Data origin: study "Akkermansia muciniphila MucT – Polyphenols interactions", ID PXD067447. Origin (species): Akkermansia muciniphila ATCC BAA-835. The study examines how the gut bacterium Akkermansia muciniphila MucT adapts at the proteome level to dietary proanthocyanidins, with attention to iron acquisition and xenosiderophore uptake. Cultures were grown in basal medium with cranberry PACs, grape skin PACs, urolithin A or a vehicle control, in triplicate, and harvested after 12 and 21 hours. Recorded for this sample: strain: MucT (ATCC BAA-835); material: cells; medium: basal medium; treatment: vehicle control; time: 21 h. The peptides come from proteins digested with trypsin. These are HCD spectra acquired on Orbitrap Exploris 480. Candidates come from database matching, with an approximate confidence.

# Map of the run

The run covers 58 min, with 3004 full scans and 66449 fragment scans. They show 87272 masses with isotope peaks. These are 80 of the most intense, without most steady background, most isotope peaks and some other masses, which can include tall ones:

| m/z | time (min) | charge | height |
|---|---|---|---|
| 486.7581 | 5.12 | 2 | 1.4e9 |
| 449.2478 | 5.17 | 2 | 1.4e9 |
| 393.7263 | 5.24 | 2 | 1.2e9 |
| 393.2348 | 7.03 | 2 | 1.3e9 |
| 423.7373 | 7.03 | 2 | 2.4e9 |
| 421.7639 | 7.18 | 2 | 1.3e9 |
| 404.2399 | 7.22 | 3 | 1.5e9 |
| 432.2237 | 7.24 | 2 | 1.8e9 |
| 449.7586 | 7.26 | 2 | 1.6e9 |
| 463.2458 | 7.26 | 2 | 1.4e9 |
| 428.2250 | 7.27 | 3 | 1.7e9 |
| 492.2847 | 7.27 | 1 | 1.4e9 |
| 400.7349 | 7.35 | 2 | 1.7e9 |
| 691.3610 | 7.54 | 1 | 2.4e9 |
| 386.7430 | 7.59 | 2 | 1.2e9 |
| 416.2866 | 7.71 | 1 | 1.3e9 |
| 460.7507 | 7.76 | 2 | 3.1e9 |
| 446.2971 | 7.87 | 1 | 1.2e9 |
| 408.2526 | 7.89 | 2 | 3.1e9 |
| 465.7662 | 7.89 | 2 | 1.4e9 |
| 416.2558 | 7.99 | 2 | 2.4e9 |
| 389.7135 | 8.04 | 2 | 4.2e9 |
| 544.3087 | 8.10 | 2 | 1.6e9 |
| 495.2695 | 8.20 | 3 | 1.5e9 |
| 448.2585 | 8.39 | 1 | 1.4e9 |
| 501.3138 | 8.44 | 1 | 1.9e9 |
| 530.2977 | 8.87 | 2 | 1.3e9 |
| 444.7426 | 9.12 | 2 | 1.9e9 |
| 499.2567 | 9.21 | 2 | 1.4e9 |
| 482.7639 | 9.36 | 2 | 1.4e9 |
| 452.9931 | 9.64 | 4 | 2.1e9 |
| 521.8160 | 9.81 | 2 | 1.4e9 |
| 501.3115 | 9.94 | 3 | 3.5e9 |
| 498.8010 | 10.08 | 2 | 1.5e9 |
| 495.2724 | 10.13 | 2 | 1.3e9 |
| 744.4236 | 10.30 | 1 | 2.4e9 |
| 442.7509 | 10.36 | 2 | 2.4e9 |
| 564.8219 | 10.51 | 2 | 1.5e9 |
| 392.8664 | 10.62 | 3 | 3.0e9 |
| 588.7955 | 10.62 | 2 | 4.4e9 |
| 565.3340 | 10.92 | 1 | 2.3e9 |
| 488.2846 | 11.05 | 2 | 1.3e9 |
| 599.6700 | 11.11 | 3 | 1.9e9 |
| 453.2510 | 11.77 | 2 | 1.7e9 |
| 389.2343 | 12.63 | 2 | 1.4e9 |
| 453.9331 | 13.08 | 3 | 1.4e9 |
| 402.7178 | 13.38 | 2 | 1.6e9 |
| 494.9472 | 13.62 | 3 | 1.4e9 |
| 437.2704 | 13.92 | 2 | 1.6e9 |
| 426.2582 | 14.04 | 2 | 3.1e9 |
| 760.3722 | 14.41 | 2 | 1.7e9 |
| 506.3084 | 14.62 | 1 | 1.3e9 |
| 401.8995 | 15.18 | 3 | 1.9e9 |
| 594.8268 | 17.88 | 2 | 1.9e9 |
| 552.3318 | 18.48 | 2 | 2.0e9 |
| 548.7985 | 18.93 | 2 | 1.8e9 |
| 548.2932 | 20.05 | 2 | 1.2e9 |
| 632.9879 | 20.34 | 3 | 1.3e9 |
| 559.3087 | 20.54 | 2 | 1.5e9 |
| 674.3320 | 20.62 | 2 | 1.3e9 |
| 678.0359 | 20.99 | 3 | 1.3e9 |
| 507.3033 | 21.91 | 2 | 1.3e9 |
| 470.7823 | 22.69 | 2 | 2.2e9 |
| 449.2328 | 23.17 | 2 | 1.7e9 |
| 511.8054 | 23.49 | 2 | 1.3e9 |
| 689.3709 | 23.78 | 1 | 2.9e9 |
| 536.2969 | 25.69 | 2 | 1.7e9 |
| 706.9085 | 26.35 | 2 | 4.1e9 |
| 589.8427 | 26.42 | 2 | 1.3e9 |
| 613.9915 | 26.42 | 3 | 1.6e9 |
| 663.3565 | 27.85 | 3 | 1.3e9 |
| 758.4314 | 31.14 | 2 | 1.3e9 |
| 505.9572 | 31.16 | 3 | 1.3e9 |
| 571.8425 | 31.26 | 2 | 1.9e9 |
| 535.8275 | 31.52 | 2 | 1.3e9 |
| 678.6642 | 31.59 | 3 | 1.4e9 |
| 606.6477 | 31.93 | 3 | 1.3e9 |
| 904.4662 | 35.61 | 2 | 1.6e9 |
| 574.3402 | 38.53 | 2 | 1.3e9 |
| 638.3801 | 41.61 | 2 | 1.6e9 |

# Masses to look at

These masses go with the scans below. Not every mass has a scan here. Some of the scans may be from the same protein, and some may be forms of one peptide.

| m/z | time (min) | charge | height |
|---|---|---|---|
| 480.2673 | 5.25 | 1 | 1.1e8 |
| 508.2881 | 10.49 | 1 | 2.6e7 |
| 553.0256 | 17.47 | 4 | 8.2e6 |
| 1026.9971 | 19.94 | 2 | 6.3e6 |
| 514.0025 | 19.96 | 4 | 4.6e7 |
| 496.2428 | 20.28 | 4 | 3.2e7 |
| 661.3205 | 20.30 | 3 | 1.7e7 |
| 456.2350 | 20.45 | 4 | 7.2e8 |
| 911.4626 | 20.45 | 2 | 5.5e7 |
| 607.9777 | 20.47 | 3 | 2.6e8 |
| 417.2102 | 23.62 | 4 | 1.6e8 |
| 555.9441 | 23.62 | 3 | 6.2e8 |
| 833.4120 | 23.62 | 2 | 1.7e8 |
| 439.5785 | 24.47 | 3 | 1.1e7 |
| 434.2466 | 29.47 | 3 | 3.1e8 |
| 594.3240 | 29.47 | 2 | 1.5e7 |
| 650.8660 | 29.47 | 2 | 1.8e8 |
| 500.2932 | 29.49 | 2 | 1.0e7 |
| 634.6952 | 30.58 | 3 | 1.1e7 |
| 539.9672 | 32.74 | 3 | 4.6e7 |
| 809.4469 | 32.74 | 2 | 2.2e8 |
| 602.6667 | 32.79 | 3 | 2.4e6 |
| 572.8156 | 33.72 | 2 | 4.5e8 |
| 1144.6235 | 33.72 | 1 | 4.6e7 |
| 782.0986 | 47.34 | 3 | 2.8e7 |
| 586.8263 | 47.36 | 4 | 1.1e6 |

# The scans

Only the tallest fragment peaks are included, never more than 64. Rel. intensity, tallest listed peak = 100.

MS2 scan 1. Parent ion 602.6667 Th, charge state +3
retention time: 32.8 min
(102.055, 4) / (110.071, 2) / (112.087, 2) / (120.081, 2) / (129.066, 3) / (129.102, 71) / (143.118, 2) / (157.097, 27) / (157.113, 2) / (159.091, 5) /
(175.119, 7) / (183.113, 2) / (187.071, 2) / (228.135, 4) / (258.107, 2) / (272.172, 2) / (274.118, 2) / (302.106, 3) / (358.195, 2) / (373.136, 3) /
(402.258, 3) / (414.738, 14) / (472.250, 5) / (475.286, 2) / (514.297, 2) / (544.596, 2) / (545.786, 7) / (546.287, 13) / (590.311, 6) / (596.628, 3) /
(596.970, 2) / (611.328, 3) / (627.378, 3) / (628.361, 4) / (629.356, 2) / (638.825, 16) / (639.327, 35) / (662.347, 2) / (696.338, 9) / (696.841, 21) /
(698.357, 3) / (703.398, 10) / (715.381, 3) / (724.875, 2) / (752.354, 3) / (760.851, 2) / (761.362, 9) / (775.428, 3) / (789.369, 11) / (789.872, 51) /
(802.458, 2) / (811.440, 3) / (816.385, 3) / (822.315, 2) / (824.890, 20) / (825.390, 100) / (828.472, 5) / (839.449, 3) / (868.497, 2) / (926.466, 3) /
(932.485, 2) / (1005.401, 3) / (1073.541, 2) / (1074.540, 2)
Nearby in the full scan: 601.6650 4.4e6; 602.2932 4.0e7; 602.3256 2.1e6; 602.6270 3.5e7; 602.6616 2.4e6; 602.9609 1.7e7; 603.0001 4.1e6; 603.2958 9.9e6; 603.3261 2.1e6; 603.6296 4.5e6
ID: GVKVDYLVGTM[Oxidation]IEIPR 99%
Ions assigned:
102.055 → Imm-E
112.087 → Imm-R-17
129.102 → a2
157.097 → b2
175.119 → y1
272.172 → y2
514.297 → y4
590.311 → b11^2
627.378 → y5
662.347 → b6
775.428 → b7
932.485 → y8
Apparently also in the isolation window: GVAGEDWFDISPEARR, charge 3, m/z 602.29; its peaks: b3 228.135, y3 402.258, y6 715.381, y7 828.472

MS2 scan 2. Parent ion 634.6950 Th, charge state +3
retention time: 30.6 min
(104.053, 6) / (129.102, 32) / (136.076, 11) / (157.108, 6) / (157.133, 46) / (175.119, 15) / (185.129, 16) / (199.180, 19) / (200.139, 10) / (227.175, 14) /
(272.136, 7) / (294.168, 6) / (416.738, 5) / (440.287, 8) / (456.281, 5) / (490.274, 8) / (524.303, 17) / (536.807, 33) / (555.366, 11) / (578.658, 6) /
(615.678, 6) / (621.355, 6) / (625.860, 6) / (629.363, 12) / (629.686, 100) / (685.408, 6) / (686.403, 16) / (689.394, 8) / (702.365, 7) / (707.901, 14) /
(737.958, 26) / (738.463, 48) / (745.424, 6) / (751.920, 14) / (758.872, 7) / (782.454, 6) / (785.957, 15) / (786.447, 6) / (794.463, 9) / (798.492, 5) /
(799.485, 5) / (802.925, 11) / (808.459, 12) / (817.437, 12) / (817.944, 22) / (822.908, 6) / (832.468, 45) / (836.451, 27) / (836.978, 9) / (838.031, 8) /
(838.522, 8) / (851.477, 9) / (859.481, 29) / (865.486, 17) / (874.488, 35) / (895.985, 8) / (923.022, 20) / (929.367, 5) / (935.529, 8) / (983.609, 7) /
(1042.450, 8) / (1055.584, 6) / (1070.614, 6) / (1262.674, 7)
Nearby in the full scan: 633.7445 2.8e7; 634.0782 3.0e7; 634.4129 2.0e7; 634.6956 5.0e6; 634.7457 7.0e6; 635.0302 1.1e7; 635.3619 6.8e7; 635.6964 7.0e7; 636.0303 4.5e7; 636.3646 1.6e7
ID: AIIDKVAQQVFEEKGVK 90%
Ions assigned:
129.102 → y1-18
157.133 → a2
185.129 → b2
524.303 → b5-17
745.424 → y13^2
836.451 → y7
859.481 → y15^2
935.529 → y8
1262.674 → y11
Apparently also in the isolation window: RIGYPVMVRPSFVLGGR, charge 3, m/z 635.36; its peaks: y1 175.119, b4 490.274, b6 686.403, b7 817.437, y8 832.468

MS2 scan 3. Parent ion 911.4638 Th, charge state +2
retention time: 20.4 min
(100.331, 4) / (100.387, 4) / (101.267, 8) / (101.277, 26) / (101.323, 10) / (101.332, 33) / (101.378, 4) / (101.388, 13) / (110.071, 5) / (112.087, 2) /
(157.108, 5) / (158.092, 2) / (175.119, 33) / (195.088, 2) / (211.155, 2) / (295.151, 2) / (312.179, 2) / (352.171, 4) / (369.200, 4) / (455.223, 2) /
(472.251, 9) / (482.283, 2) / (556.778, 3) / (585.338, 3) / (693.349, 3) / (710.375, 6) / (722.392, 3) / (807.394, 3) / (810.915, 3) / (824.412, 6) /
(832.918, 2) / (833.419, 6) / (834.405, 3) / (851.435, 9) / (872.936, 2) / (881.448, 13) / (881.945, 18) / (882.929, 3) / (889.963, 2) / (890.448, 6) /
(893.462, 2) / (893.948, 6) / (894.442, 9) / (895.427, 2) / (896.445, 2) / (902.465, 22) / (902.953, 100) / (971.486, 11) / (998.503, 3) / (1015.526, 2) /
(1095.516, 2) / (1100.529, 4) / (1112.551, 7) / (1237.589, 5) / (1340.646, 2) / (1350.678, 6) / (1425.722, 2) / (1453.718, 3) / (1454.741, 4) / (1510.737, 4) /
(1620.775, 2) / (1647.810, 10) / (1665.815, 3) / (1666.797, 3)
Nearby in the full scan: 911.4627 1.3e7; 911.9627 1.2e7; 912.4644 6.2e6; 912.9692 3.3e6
ID: RVSELHEFNPMLGHR 99%
Ions assigned:
110.071 → Imm-H
112.087 → Imm-R-17
157.108 → y1-18
158.092 → y1-17
175.119 → y1
195.088 → int(GH)
295.151 → y2-17
312.179 → y2
352.171 → y3-17
369.200 → y3
455.223 → b4-17
472.251 → b4
482.283 → y4
556.778 → b9^2
585.338 → b5
693.349 → y6-17
710.375 → y6
722.392 → b6
807.394 → y7-17
824.412 → y7
833.419 → y14^2
834.405 → b7-17
851.435 → b7
902.465 → parent-18^2
902.953 → parent-17^2
971.486 → y8
998.503 → b8
1095.516 → b9-17
1100.529 → y9
1112.551 → b9
1237.589 → y10
1340.646 → b11
1350.678 → y11
1425.722 → a12
1453.718 → b12
1510.737 → b13
1647.810 → b14
1665.815 → y14

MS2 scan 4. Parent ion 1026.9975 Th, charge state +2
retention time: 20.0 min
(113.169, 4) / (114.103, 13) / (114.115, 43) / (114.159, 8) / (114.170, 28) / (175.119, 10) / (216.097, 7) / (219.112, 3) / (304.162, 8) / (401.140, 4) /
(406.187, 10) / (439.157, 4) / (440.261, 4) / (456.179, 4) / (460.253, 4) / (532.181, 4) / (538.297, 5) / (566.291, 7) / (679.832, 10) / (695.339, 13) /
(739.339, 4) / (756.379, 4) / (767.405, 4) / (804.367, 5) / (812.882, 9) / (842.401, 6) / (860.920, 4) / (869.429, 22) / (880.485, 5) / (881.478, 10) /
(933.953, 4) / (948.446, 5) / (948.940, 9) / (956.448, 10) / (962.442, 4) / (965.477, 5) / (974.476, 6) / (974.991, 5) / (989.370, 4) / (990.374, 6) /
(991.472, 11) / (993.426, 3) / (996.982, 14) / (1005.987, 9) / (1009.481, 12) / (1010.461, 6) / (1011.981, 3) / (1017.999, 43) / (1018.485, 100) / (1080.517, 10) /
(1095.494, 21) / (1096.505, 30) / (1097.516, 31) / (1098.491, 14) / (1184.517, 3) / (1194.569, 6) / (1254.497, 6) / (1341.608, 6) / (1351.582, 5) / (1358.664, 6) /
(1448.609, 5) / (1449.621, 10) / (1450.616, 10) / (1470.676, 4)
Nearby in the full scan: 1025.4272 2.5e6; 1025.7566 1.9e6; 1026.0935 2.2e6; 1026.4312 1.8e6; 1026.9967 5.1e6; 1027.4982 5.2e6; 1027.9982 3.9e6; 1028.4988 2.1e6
ID: VSELHEFNPMLGHRGC[Propionamide]R 75%; something unlisted 25%
Ions assigned:
175.119 → y1
406.187 → y3
538.297 → a5
566.291 → b5
679.832 → y11^2
695.339 → b6
739.339 → y6-17
756.379 → y6
804.367 → y13-17^2
812.882 → y13^2
842.401 → b7
860.920 → y14-17^2
869.429 → y14^2
933.953 → y15^2
956.448 → b8
1017.999 → parent-18^2
1018.485 → parent-17^2
1080.517 → y9-17
1184.517 → b10
1194.569 → y10-17
1341.608 → y11-17
1358.664 → y11
1470.676 → y12-17

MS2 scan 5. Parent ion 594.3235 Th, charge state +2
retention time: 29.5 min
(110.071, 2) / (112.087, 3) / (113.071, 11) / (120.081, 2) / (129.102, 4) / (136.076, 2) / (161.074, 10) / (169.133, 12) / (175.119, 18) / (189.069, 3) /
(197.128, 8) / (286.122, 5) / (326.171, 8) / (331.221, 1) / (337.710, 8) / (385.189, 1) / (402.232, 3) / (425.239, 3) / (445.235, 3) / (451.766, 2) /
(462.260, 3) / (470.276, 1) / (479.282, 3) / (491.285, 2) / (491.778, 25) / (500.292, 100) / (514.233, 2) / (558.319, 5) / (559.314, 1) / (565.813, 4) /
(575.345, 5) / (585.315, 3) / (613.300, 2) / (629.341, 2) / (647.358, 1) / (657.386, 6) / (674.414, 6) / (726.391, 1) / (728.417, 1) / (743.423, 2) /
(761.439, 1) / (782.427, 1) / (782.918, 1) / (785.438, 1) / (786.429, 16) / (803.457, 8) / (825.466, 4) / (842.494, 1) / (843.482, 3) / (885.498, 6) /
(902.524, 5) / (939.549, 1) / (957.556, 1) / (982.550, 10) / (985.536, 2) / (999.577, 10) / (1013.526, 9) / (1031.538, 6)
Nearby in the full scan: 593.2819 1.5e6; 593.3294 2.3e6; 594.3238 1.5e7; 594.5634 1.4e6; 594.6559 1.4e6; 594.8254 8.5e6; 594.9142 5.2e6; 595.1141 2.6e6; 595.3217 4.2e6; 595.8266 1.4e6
ID: GMPVEVIMRR 99%
Ions assigned:
112.087 → Imm-R-17
161.074 → a2
169.133 → int(PV-28)
175.119 → y1
189.069 → b2
197.128 → int(PV)
286.122 → b3
326.171 → int(PVE)
331.221 → y2
337.710 → y5^2
385.189 → b4
402.232 → y6^2
425.239 → int(PVEV)
445.235 → y3-17
451.766 → y7^2
462.260 → y3
491.285 → y8-18^2
491.778 → y8-17^2
500.292 → y8^2
514.233 → b5
558.319 → y4-17
565.813 → y9^2
575.345 → y4
585.315 → parent-18^2
613.300 → b6
657.386 → y5-17
674.414 → y5
726.391 → b7
785.438 → y6-18
786.429 → y6-17
803.457 → y6
885.498 → y7-17
902.524 → y7
982.550 → y8-17
985.536 → a9
999.577 → y8
1013.526 → b9

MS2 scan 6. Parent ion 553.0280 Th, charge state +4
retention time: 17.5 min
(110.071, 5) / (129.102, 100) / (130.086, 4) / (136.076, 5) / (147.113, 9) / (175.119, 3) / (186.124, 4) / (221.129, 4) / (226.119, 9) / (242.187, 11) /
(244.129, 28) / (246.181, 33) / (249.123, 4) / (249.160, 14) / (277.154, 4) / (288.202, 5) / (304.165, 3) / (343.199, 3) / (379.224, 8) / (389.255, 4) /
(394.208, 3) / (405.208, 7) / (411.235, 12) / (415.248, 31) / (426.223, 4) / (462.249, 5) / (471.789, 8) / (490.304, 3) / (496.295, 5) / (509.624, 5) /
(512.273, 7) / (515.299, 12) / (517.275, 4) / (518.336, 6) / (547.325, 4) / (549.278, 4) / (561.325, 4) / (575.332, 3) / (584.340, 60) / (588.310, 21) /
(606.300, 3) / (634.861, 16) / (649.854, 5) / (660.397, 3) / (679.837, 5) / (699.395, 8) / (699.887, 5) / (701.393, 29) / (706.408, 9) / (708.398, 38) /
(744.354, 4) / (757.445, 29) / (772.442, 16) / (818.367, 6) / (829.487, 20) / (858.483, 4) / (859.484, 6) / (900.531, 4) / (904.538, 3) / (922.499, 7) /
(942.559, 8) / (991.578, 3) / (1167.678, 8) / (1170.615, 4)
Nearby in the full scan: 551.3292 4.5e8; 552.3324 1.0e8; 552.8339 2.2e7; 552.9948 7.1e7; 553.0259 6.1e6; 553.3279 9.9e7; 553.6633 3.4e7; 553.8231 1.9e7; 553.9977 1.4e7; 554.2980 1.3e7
ID: RVSELHEFNPMLGHRGC[Propionamide]R 35%; something unlisted 65%
Ions assigned:
110.071 → Imm-H
175.119 → y1
426.223 → b7^2
549.278 → y9^2
606.300 → y10^2
679.837 → y11^2
744.354 → y12^2

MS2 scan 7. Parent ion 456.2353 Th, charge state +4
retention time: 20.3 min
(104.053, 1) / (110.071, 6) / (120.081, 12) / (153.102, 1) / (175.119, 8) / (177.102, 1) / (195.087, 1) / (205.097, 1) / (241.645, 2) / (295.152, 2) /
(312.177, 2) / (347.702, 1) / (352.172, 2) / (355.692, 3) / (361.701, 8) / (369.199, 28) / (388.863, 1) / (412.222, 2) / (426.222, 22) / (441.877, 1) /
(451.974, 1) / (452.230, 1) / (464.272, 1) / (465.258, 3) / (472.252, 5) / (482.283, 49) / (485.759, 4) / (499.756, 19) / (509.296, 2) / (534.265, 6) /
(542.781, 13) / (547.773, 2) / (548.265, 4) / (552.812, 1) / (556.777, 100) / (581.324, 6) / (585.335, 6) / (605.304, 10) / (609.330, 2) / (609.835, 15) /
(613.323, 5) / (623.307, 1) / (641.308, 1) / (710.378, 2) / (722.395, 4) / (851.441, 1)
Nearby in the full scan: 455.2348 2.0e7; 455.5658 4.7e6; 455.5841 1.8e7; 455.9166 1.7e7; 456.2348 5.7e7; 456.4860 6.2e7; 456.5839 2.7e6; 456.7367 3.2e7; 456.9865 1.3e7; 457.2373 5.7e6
The same neutral mass as scan 3, in a different charge state and at about the same time. The peaks in common include scan 3's b6, b7, b9^2, y1, y2, y3, y4 and y6.
ID: RVSELHEFNPMLGHR 99%
Ions assigned:
104.053 → Imm-M
110.071 → Imm-H
120.081 → b2-17^2
175.119 → y1
195.087 → int(GH)
241.645 → y4^2
295.152 → y2-17
312.177 → y2
352.172 → y3-17
355.692 → y6^2
361.701 → b6^2
369.199 → y3
426.222 → b7^2
451.974 → parent-17^4
464.272 → y4-18
465.258 → y4-17
472.252 → b4
482.283 → y4
499.756 → b8^2
547.773 → b9-18^2
548.265 → b9-17^2
556.777 → b9^2
585.335 → b5
605.304 → b10^2
613.323 → y5
710.378 → y6
722.395 → b6
851.441 → b7

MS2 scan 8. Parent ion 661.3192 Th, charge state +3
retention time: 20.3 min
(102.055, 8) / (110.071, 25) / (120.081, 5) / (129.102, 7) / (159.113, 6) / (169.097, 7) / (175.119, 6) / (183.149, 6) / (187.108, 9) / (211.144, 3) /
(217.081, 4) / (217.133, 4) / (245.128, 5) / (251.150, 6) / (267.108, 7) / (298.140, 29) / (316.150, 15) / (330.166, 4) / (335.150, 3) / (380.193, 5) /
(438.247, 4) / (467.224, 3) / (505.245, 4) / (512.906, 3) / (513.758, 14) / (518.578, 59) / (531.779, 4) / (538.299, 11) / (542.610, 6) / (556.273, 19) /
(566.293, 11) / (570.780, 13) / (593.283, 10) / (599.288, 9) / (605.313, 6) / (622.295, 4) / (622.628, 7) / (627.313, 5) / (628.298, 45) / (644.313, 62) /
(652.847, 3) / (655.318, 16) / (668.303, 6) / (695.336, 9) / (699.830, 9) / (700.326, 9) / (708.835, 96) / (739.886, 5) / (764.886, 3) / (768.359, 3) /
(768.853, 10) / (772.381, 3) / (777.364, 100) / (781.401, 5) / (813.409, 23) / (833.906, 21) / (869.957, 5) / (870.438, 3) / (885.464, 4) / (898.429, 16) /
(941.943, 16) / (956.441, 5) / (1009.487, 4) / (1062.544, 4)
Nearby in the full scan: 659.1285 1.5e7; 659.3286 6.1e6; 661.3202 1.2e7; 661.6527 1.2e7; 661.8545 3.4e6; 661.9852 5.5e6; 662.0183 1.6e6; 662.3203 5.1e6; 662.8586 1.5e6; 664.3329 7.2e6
ID: VSELHEFNPMLGHRGCR 99%
Ions assigned:
102.055 → Imm-E
110.071 → Imm-H
120.081 → Imm-F
159.113 → a2
169.097 → b2-18
175.119 → y1
187.108 → b2
217.081 → int(SE)
251.150 → int(LH)
267.108 → int(HE)
298.140 → b3-18
316.150 → b3
330.166 → int(SEL)
335.150 → y3
380.193 → int(ELH)
467.224 → int(SELH)
505.245 → y9-17^2
513.758 → y9^2
538.299 → a5
556.273 → y14^3
566.293 → b5
570.780 → y10^2
599.288 → y15^3
628.298 → y16^3
644.313 → y11^2
655.318 → parent-18^3
668.303 → y6-17
695.336 → b6
699.830 → y12-18^2
700.326 → y12-17^2
708.835 → y12^2
768.359 → y13-18^2
768.853 → y13-17^2
777.364 → y13^2
833.906 → y14^2
898.429 → y15^2
941.943 → y16^2
956.441 → b8
1009.487 → y9-17
Apparently also in the isolation window: IFGSHMVLPHGK, charge 2, m/z 661.86; its peaks: y4 438.247, b7 772.381, b8 885.464, y10 1062.544

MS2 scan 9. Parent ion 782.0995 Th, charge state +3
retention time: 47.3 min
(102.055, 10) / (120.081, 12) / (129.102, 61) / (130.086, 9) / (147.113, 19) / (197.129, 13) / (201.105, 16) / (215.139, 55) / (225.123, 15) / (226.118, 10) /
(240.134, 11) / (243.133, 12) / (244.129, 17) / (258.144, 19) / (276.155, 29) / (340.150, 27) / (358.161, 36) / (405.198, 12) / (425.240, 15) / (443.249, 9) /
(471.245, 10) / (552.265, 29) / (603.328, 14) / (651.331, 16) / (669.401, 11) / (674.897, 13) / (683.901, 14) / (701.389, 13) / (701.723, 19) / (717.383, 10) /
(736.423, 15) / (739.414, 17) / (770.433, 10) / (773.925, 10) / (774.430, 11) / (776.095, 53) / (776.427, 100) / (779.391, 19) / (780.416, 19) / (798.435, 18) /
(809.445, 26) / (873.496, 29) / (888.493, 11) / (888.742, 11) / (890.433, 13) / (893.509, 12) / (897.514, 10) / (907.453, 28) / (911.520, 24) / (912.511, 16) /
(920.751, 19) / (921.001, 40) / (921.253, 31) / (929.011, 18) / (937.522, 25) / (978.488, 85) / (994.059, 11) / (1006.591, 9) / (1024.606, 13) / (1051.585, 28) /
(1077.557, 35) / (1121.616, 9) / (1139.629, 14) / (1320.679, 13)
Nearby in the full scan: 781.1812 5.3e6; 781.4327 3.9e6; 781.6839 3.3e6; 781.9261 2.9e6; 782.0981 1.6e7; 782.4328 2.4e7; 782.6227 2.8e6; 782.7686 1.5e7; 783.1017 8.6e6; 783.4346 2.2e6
ID: ELDIQKAIIDKVAQQVFEEK 99%
Ions assigned:
102.055 → a1
120.081 → Imm-F
129.102 → y1-18
130.086 → y1-17
147.113 → y1
215.139 → a2
225.123 → b2-18
243.133 → b2
244.129 → int(DK)
258.144 → y2-18
276.155 → y2
340.150 → b3-18
358.161 → b3
405.198 → y3
443.249 → a4
471.245 → b4
552.265 → y4
603.328 → y10^2
651.331 → y5
674.897 → b12-18^2
683.901 → b12^2
701.389 → y18^3
701.723 → y18^3+i
717.383 → y12^2
773.925 → y13^2
774.430 → y13^2+i
776.095 → parent-18^3
776.427 → parent-17^3
779.391 → y6
798.435 → b7
809.445 → y14^2
873.496 → y15^2
888.493 → b16-17^2
890.433 → y7-17
893.509 → b8-18
907.453 → y7
911.520 → b8
929.011 → y16-17^2
937.522 → y16^2
978.488 → y8
994.059 → y17^2
1006.591 → b9-18
1024.606 → b9
1051.585 → y18^2
1077.557 → y9
1121.616 → b10-18
1139.629 → b10
1320.679 → y11

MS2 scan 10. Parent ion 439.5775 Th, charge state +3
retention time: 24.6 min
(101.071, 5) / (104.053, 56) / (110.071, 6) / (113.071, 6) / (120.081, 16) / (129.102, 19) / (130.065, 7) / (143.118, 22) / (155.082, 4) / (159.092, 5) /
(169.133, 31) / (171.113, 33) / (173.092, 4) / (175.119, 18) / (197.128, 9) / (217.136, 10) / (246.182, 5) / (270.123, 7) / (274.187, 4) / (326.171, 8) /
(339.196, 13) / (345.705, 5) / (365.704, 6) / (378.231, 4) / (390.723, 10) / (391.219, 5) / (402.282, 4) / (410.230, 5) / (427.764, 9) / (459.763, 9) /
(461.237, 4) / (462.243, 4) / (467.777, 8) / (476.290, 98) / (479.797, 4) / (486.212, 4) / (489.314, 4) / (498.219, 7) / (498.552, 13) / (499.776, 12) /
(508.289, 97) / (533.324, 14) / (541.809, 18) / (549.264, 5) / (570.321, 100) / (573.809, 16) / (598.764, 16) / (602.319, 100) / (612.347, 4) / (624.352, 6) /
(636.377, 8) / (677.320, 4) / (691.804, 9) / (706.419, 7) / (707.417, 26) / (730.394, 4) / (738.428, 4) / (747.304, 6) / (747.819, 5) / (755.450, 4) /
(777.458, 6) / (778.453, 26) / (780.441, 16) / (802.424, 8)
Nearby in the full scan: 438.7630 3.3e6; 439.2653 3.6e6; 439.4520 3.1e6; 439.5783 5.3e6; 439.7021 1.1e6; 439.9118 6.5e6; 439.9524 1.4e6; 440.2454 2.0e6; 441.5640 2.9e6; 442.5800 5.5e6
ID: IGMPVEVIM[Oxidation]RR 99%
Ions assigned:
104.053 → Imm-M
143.118 → a2
171.113 → b2
175.119 → y1
326.171 → int(PVE)
339.196 → y8^3
345.705 → y5^2
378.231 → y6-64^2
410.230 → y6^2
427.764 → y7-64^2
459.763 → y7^2
476.290 → y8-64^2
499.776 → y8-17^2
508.289 → y8^2
541.809 → y9-64^2
570.321 → y10-64^2
573.809 → y9^2
602.319 → y10^2
755.450 → y6-64
802.424 → y6-17

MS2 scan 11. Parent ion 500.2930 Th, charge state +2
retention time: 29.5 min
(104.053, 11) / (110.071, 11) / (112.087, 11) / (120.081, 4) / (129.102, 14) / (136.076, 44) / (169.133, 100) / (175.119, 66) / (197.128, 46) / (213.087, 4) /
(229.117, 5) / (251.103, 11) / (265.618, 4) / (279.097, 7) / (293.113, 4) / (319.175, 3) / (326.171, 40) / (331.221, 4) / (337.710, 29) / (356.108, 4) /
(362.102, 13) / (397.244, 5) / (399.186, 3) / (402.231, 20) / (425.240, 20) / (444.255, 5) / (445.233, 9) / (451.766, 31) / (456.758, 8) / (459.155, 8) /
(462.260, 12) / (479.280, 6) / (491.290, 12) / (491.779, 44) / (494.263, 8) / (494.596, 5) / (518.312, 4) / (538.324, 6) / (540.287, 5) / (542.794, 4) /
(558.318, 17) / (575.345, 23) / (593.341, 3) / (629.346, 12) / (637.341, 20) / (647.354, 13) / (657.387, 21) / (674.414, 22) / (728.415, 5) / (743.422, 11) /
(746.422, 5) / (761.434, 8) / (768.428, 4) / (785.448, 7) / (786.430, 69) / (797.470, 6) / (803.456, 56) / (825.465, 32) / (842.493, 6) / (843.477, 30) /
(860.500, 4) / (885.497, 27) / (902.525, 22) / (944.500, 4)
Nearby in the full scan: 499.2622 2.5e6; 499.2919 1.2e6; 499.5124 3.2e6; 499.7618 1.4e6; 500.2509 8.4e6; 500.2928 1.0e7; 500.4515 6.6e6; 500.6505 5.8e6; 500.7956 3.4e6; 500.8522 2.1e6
Against scan 5, the neutral mass is about 188.06 Da lighter. The two peak together, so the shorter may have broken off the longer in the ion source. Recurring here: scan 5's y3, y4, y5, y5^2, y6, y6^2, y7 and y7^2. Shifted by that mass: scan 5's b4 to 197.128 (b2 here), b5 to 326.171 (b3 here), b6 to 425.240 (b4 here), b7 to 538.324 (b5 here), b9 to 825.465 (b7 here).
ID: PVEVIMRR 99%
Ions assigned:
104.053 → Imm-M
112.087 → Imm-R-17
169.133 → a2
175.119 → y1
197.128 → b2
229.117 → int(VE)
326.171 → b3
331.221 → y2
337.710 → y5^2
397.244 → a4
402.231 → y6^2
425.240 → b4
445.233 → y3-17
451.766 → y7^2
462.260 → y3
491.290 → parent-18^2
491.779 → parent-17^2
538.324 → b5
558.318 → y4-17
575.345 → y4
657.387 → y5-17
674.414 → y5
785.448 → y6-18
786.430 → y6-17
797.470 → a7
803.456 → y6
825.465 → b7
885.497 → y7-17
902.525 → y7

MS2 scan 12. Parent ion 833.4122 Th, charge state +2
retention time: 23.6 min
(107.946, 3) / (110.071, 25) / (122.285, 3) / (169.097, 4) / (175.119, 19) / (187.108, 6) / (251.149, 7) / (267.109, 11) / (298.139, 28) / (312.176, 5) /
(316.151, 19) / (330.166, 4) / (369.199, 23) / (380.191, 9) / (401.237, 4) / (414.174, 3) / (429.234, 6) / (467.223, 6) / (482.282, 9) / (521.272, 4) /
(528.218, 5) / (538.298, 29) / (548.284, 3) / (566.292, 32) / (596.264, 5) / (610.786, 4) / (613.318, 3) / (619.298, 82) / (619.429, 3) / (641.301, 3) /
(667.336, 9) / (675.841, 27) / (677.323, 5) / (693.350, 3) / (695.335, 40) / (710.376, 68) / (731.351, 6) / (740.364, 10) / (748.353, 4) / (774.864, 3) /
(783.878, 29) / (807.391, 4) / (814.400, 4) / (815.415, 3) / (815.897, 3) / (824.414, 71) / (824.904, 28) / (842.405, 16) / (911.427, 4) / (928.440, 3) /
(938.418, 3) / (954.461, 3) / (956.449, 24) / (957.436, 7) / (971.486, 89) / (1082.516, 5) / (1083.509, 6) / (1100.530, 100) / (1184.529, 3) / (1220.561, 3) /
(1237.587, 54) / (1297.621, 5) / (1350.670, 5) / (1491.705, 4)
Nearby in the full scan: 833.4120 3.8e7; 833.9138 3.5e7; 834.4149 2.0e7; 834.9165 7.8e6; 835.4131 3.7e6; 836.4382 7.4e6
Relative to scan 7, the neutral mass is about 156.10 Da lighter. Shared peaks include that scan's y1, y2, y3, y4, y5 and y6. Shifted by that mass: that scan's b4 to 316.151 (b3 here), b5 to 429.234 (b4 here), b6 to 566.292 (b5 here), b7 to 695.335 (b6 here).
ID: VSELHEFNPMLGHR 99%
Ions assigned:
110.071 → Imm-H
169.097 → b2-18
175.119 → y1
187.108 → b2
251.149 → int(LH)
267.109 → int(HE)
298.139 → b3-18
312.176 → y2
316.151 → b3
330.166 → int(SEL)
369.199 → y3
380.191 → int(ELH)
401.237 → a4
414.174 → int(HEF)
429.234 → b4
467.223 → int(SELH)
482.282 → y4
528.218 → int(HEFN)
538.298 → a5
548.284 → b5-18
566.292 → b5
610.786 → y10-17^2
613.318 → y5
619.298 → y10^2
667.336 → a6
675.841 → y11^2
677.323 → b6-18
693.350 → y6-17
695.335 → b6
710.376 → y6
731.351 → y12-18^2
740.364 → y12^2
774.864 → y13-18^2
783.878 → y13^2
807.391 → y7-17
824.414 → y7
824.904 → parent-17^2
842.405 → b7
954.461 → y8-17
956.449 → b8
971.486 → y8
1082.516 → y9-18
1083.509 → y9-17
1100.530 → y9
1184.529 → b10
1220.561 → y10-17
1237.587 → y10
1297.621 → b11
1350.670 → y11
1491.705 → b13

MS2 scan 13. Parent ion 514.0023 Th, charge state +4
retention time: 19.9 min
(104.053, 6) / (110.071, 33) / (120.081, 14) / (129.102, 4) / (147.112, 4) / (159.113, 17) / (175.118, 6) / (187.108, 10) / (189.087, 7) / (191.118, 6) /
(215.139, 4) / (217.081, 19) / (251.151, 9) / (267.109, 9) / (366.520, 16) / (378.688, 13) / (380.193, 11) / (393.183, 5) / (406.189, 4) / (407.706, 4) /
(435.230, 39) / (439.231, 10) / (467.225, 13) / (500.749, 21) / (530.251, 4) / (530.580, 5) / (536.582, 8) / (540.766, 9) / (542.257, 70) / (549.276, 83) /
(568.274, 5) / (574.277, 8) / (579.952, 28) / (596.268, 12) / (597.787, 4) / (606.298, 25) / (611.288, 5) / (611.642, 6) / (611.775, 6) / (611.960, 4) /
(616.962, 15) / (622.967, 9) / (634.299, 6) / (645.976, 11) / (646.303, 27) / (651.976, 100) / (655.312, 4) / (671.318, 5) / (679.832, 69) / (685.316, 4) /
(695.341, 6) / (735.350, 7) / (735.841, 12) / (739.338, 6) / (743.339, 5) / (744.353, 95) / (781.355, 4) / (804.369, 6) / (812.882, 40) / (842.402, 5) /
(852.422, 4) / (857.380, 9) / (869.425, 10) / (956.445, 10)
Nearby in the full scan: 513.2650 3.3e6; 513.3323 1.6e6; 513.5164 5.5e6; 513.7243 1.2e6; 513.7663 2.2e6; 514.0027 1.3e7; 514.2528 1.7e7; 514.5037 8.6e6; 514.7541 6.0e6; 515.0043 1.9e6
Against scan 8, the neutral mass is about 71.04 Da heavier. The peaks in common include that scan's b2, b6, b8 and y1. Moved by the same mass, divided by the ion's charge: that scan's y3 to 406.189, y9^2 to 549.276, y10^2 to 606.298, y11^2 to 679.832, y12^2 to 744.353.
ID: VSELHEFNPMLGHRGC[Propionamide]R 70%; something unlisted 30%
Ions assigned:
104.053 → Imm-M
110.071 → Imm-H
120.081 → Imm-F
159.113 → a2
175.118 → y1
187.108 → b2
189.087 → int(SE-28)
217.081 → int(SE)
251.151 → int(LH)
267.109 → int(HE)
366.520 → y9^3
378.688 → y6^2
380.193 → int(ELH)
406.189 → y3
435.230 → y7^2
467.225 → int(SELH)
500.749 → y8^2
540.766 → y9-17^2
542.257 → y13^3
549.276 → y9^2
579.952 → y14^3
597.787 → y10-17^2
606.298 → y10^2
622.967 → y15^3
651.976 → y16^3
671.318 → y11-17^2
679.832 → y11^2
695.341 → b6
735.350 → y12-18^2
735.841 → y12-17^2
739.338 → y6-17
744.353 → y12^2
804.369 → y13-17^2
812.882 → y13^2
842.402 → b7
852.422 → y7-17
869.425 → y14^2
956.445 → b8

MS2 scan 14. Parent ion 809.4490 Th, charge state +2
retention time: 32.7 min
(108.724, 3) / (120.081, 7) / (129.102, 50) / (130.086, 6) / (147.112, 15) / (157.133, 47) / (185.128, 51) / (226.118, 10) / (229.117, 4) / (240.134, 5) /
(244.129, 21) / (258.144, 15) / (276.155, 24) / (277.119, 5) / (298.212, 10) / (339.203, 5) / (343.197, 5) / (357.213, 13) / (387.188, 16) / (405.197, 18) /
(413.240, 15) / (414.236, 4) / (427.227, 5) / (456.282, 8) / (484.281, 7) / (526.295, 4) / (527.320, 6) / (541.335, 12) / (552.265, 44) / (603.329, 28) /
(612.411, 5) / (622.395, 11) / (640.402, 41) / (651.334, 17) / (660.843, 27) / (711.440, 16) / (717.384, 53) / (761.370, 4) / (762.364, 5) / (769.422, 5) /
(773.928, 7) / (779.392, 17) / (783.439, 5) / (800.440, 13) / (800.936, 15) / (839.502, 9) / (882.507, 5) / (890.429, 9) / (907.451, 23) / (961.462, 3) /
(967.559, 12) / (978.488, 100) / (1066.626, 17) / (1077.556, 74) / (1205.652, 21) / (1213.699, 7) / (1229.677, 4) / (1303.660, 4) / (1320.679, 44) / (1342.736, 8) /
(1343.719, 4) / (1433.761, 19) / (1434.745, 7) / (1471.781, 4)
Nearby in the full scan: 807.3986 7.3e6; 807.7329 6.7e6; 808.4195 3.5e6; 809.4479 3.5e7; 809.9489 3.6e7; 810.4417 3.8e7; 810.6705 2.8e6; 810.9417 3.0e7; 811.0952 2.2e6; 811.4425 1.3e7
Compared with scan 2, this peptide measures about 284.18 Da lighter. Recurring here: that scan's b2. Shifted by that mass, divided by the ion's charge: scan 2's y7 to 552.265 (y4 here), y8 to 651.334 (y5 here), y11 to 978.488 (y8 here), y13^2 to 603.329 (y10^2 here), y15^2 to 717.384 (y12^2 here).
ID: AIIDKVAQQVFEEK 99%
Ions assigned:
120.081 → Imm-F
129.102 → y1-18
130.086 → y1-17
147.112 → y1
157.133 → a2
185.128 → b2
229.117 → int(ID)
244.129 → int(DK)
258.144 → y2-18
276.155 → y2
277.119 → int(FE)
298.212 → b3
343.197 → int(DKV)
357.213 → int(IDK)
387.188 → y3-18
405.197 → y3
413.240 → b4
414.236 → int(DKVA)
427.227 → int(VAQQ)
456.282 → int(IDKV)
484.281 → b9^2
541.335 → b5
552.265 → y4
603.329 → y10^2
612.411 → a6
622.395 → b6-18
640.402 → b6
651.334 → y5
660.843 → y11^2
711.440 → b7
717.384 → y12^2
762.364 → y6-17
773.928 → y13^2
779.392 → y6
800.440 → parent-18^2
800.936 → parent-17^2
839.502 → b8
890.429 → y7-17
907.451 → y7
961.462 → y8-17
967.559 → b9
978.488 → y8
1066.626 → b10
1077.556 → y9
1205.652 → y10
1213.699 → b11
1303.660 → y11-17
1320.679 → y11
1342.736 → b12
1433.761 → y12
1471.781 → b13

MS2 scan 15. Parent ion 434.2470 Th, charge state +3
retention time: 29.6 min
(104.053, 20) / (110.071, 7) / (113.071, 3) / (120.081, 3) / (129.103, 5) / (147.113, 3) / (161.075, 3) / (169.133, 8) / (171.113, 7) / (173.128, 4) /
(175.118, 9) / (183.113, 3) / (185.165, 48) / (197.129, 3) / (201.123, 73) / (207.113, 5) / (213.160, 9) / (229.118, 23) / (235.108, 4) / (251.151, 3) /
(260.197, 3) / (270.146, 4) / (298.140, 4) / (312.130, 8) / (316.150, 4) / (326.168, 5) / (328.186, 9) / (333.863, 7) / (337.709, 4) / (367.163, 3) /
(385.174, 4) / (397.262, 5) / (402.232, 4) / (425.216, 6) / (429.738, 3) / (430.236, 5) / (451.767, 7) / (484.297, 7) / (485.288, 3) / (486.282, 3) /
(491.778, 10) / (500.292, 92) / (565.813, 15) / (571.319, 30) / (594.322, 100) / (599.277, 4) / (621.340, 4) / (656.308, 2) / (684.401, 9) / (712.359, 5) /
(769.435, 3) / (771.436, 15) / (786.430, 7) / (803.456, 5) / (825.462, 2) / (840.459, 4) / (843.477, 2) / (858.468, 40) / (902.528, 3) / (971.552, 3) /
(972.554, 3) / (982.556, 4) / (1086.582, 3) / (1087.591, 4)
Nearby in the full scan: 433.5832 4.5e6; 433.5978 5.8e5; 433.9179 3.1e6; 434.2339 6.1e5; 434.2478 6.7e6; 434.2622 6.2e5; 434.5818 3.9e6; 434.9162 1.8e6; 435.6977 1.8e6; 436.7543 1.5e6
Against scan 10, this peptide measures about 15.99 Da lighter. Recurring here: scan 10's b2 and y1. Moved by the same mass, divided by the ion's charge: that scan's y5^2 to 337.709, y6^2 to 402.232, y7^2 to 451.767, y8^2 to 500.292, y8^3 to 333.863.
ID: IGMPVEVIMRR 99%
Ions assigned:
104.053 → Imm-M
169.133 → int(PV-28)
171.113 → b2
175.118 → y1
185.165 → int(VI-28)
197.129 → int(PV)
201.123 → int(VE-28)
213.160 → int(VI)
229.118 → int(VE)
326.168 → int(PVE)
328.186 → int(VEV)
333.863 → y8^3
337.709 → y5^2
402.232 → y6^2
451.767 → y7^2
491.778 → y8-17^2
500.292 → y8^2
565.813 → y9^2
594.322 → y10^2
786.430 → y6-17
803.456 → y6
902.528 → y7
982.556 → y8-17

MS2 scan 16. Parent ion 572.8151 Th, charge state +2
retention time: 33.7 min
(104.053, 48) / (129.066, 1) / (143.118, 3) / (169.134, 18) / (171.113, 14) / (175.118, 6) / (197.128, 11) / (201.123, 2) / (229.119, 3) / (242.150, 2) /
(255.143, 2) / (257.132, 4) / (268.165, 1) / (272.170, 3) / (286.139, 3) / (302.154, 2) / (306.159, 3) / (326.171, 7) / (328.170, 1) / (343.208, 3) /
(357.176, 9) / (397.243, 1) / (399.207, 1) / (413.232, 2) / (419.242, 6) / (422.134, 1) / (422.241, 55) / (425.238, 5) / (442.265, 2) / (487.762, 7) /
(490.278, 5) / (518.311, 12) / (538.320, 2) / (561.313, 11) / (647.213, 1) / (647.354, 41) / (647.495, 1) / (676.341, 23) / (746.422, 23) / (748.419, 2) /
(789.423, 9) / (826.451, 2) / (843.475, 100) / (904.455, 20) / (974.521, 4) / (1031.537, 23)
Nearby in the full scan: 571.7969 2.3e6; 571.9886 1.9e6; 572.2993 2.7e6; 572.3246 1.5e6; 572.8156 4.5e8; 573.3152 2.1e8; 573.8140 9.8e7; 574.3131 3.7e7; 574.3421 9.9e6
Against scan 15, this peptide measures about 156.10 Da lighter. The peaks in common include that scan's b2 and y1. Moved by the same mass, divided by the ion's charge: that scan's y6 to 647.354 (y5 here), y7 to 746.422 (y6 here), y8^2 to 422.241 (y7^2 here), y9^2 to 487.762 (y8^2 here).
ID: IGMPVEVIMR 99%
Ions assigned:
104.053 → Imm-M
143.118 → a2
169.134 → int(PV-28)
171.113 → b2
175.118 → y1
197.128 → int(PV)
201.123 → int(VE-28)
229.119 → int(VE)
302.154 → b3
306.159 → y2
326.171 → int(PVE)
328.170 → int(MPV)
399.207 → b4
413.232 → y7-18^2
419.242 → y3
422.241 → y7^2
425.238 → int(PVEV)
487.762 → y8^2
518.311 → y4
538.320 → int(PVEVI)
647.354 → y5
746.422 → y6
826.451 → y7-17
843.475 → y7
974.521 → y8
1031.537 → y9
Apparently also in the isolation window: AGIDIDAFAPR, charge 2, m/z 573.30; its peaks: b2 129.066, b3 242.150, y2 272.170, y3 343.208, b4 357.176, y4 490.278, y5 561.313, y6 676.341, y7 789.423, y8 904.455

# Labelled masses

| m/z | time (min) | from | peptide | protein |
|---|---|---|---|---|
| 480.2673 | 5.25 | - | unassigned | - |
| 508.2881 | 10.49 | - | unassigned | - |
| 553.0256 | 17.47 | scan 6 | RVSELHEFNPMLGHRGC[Propionamide]R (only a guess) | Pyruvate, phosphate dikinase (B2UNS1), if the peptide is right |
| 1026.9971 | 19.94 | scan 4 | VSELHEFNPMLGHRGC[Propionamide]R (uncertain) | Pyruvate, phosphate dikinase (B2UNS1), if the peptide is right |
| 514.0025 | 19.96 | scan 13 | VSELHEFNPMLGHRGC[Propionamide]R (uncertain) | Pyruvate, phosphate dikinase (B2UNS1), if the peptide is right |
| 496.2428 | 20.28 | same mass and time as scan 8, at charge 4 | VSELHEFNPMLGHRGCR | Pyruvate, phosphate dikinase (B2UNS1) |
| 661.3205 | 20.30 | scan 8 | VSELHEFNPMLGHRGCR | Pyruvate, phosphate dikinase (B2UNS1) |
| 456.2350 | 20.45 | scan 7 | RVSELHEFNPMLGHR | Pyruvate, phosphate dikinase (B2UNS1) |
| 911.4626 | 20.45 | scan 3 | RVSELHEFNPMLGHR | Pyruvate, phosphate dikinase (B2UNS1) |
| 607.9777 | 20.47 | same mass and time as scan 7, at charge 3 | RVSELHEFNPMLGHR | Pyruvate, phosphate dikinase (B2UNS1) |
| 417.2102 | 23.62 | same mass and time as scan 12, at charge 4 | VSELHEFNPMLGHR | Pyruvate, phosphate dikinase (B2UNS1) |
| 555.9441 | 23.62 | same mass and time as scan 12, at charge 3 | VSELHEFNPMLGHR | Pyruvate, phosphate dikinase (B2UNS1) |
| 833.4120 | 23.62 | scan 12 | VSELHEFNPMLGHR | Pyruvate, phosphate dikinase (B2UNS1) |
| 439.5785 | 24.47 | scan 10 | IGMPVEVIM[Oxidation]RR | Pyruvate, phosphate dikinase (B2UNS1) |
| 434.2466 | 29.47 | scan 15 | IGMPVEVIMRR | Pyruvate, phosphate dikinase (B2UNS1) |
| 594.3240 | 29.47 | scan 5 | GMPVEVIMRR | Pyruvate, phosphate dikinase (B2UNS1) |
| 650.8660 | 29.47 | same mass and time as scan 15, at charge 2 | IGMPVEVIMRR | Pyruvate, phosphate dikinase (B2UNS1) |
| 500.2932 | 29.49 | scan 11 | PVEVIMRR | Pyruvate, phosphate dikinase (B2UNS1) |
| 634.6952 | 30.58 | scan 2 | AIIDKVAQQVFEEKGVK | Pyruvate, phosphate dikinase (B2UNS1) |
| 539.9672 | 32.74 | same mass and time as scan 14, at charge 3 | AIIDKVAQQVFEEK | Pyruvate, phosphate dikinase (B2UNS1) |
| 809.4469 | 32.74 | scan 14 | AIIDKVAQQVFEEK | Pyruvate, phosphate dikinase (B2UNS1) |
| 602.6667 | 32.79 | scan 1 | GVKVDYLVGTM[Oxidation]IEIPR | Pyruvate, phosphate dikinase (B2UNS1) |
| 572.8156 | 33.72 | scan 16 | IGMPVEVIMR | Pyruvate, phosphate dikinase (B2UNS1) |
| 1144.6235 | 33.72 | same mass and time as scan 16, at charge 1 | IGMPVEVIMR | Pyruvate, phosphate dikinase (B2UNS1) |
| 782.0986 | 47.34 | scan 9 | ELDIQKAIIDKVAQQVFEEK | Pyruvate, phosphate dikinase (B2UNS1) |
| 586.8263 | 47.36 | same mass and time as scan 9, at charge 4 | ELDIQKAIIDKVAQQVFEEK | Pyruvate, phosphate dikinase (B2UNS1) |

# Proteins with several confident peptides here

- Scans 1, 2, 3, 5, 7, 8, 9, 10, 11, 12, 14, 15 and 16: 11 peptides of Pyruvate, phosphate dikinase (Amuc_1974, B2UNS1). These scans cover residues 681-708 and 753-788 of its 914 residues. Scans 4, 6 and 13 may belong here too.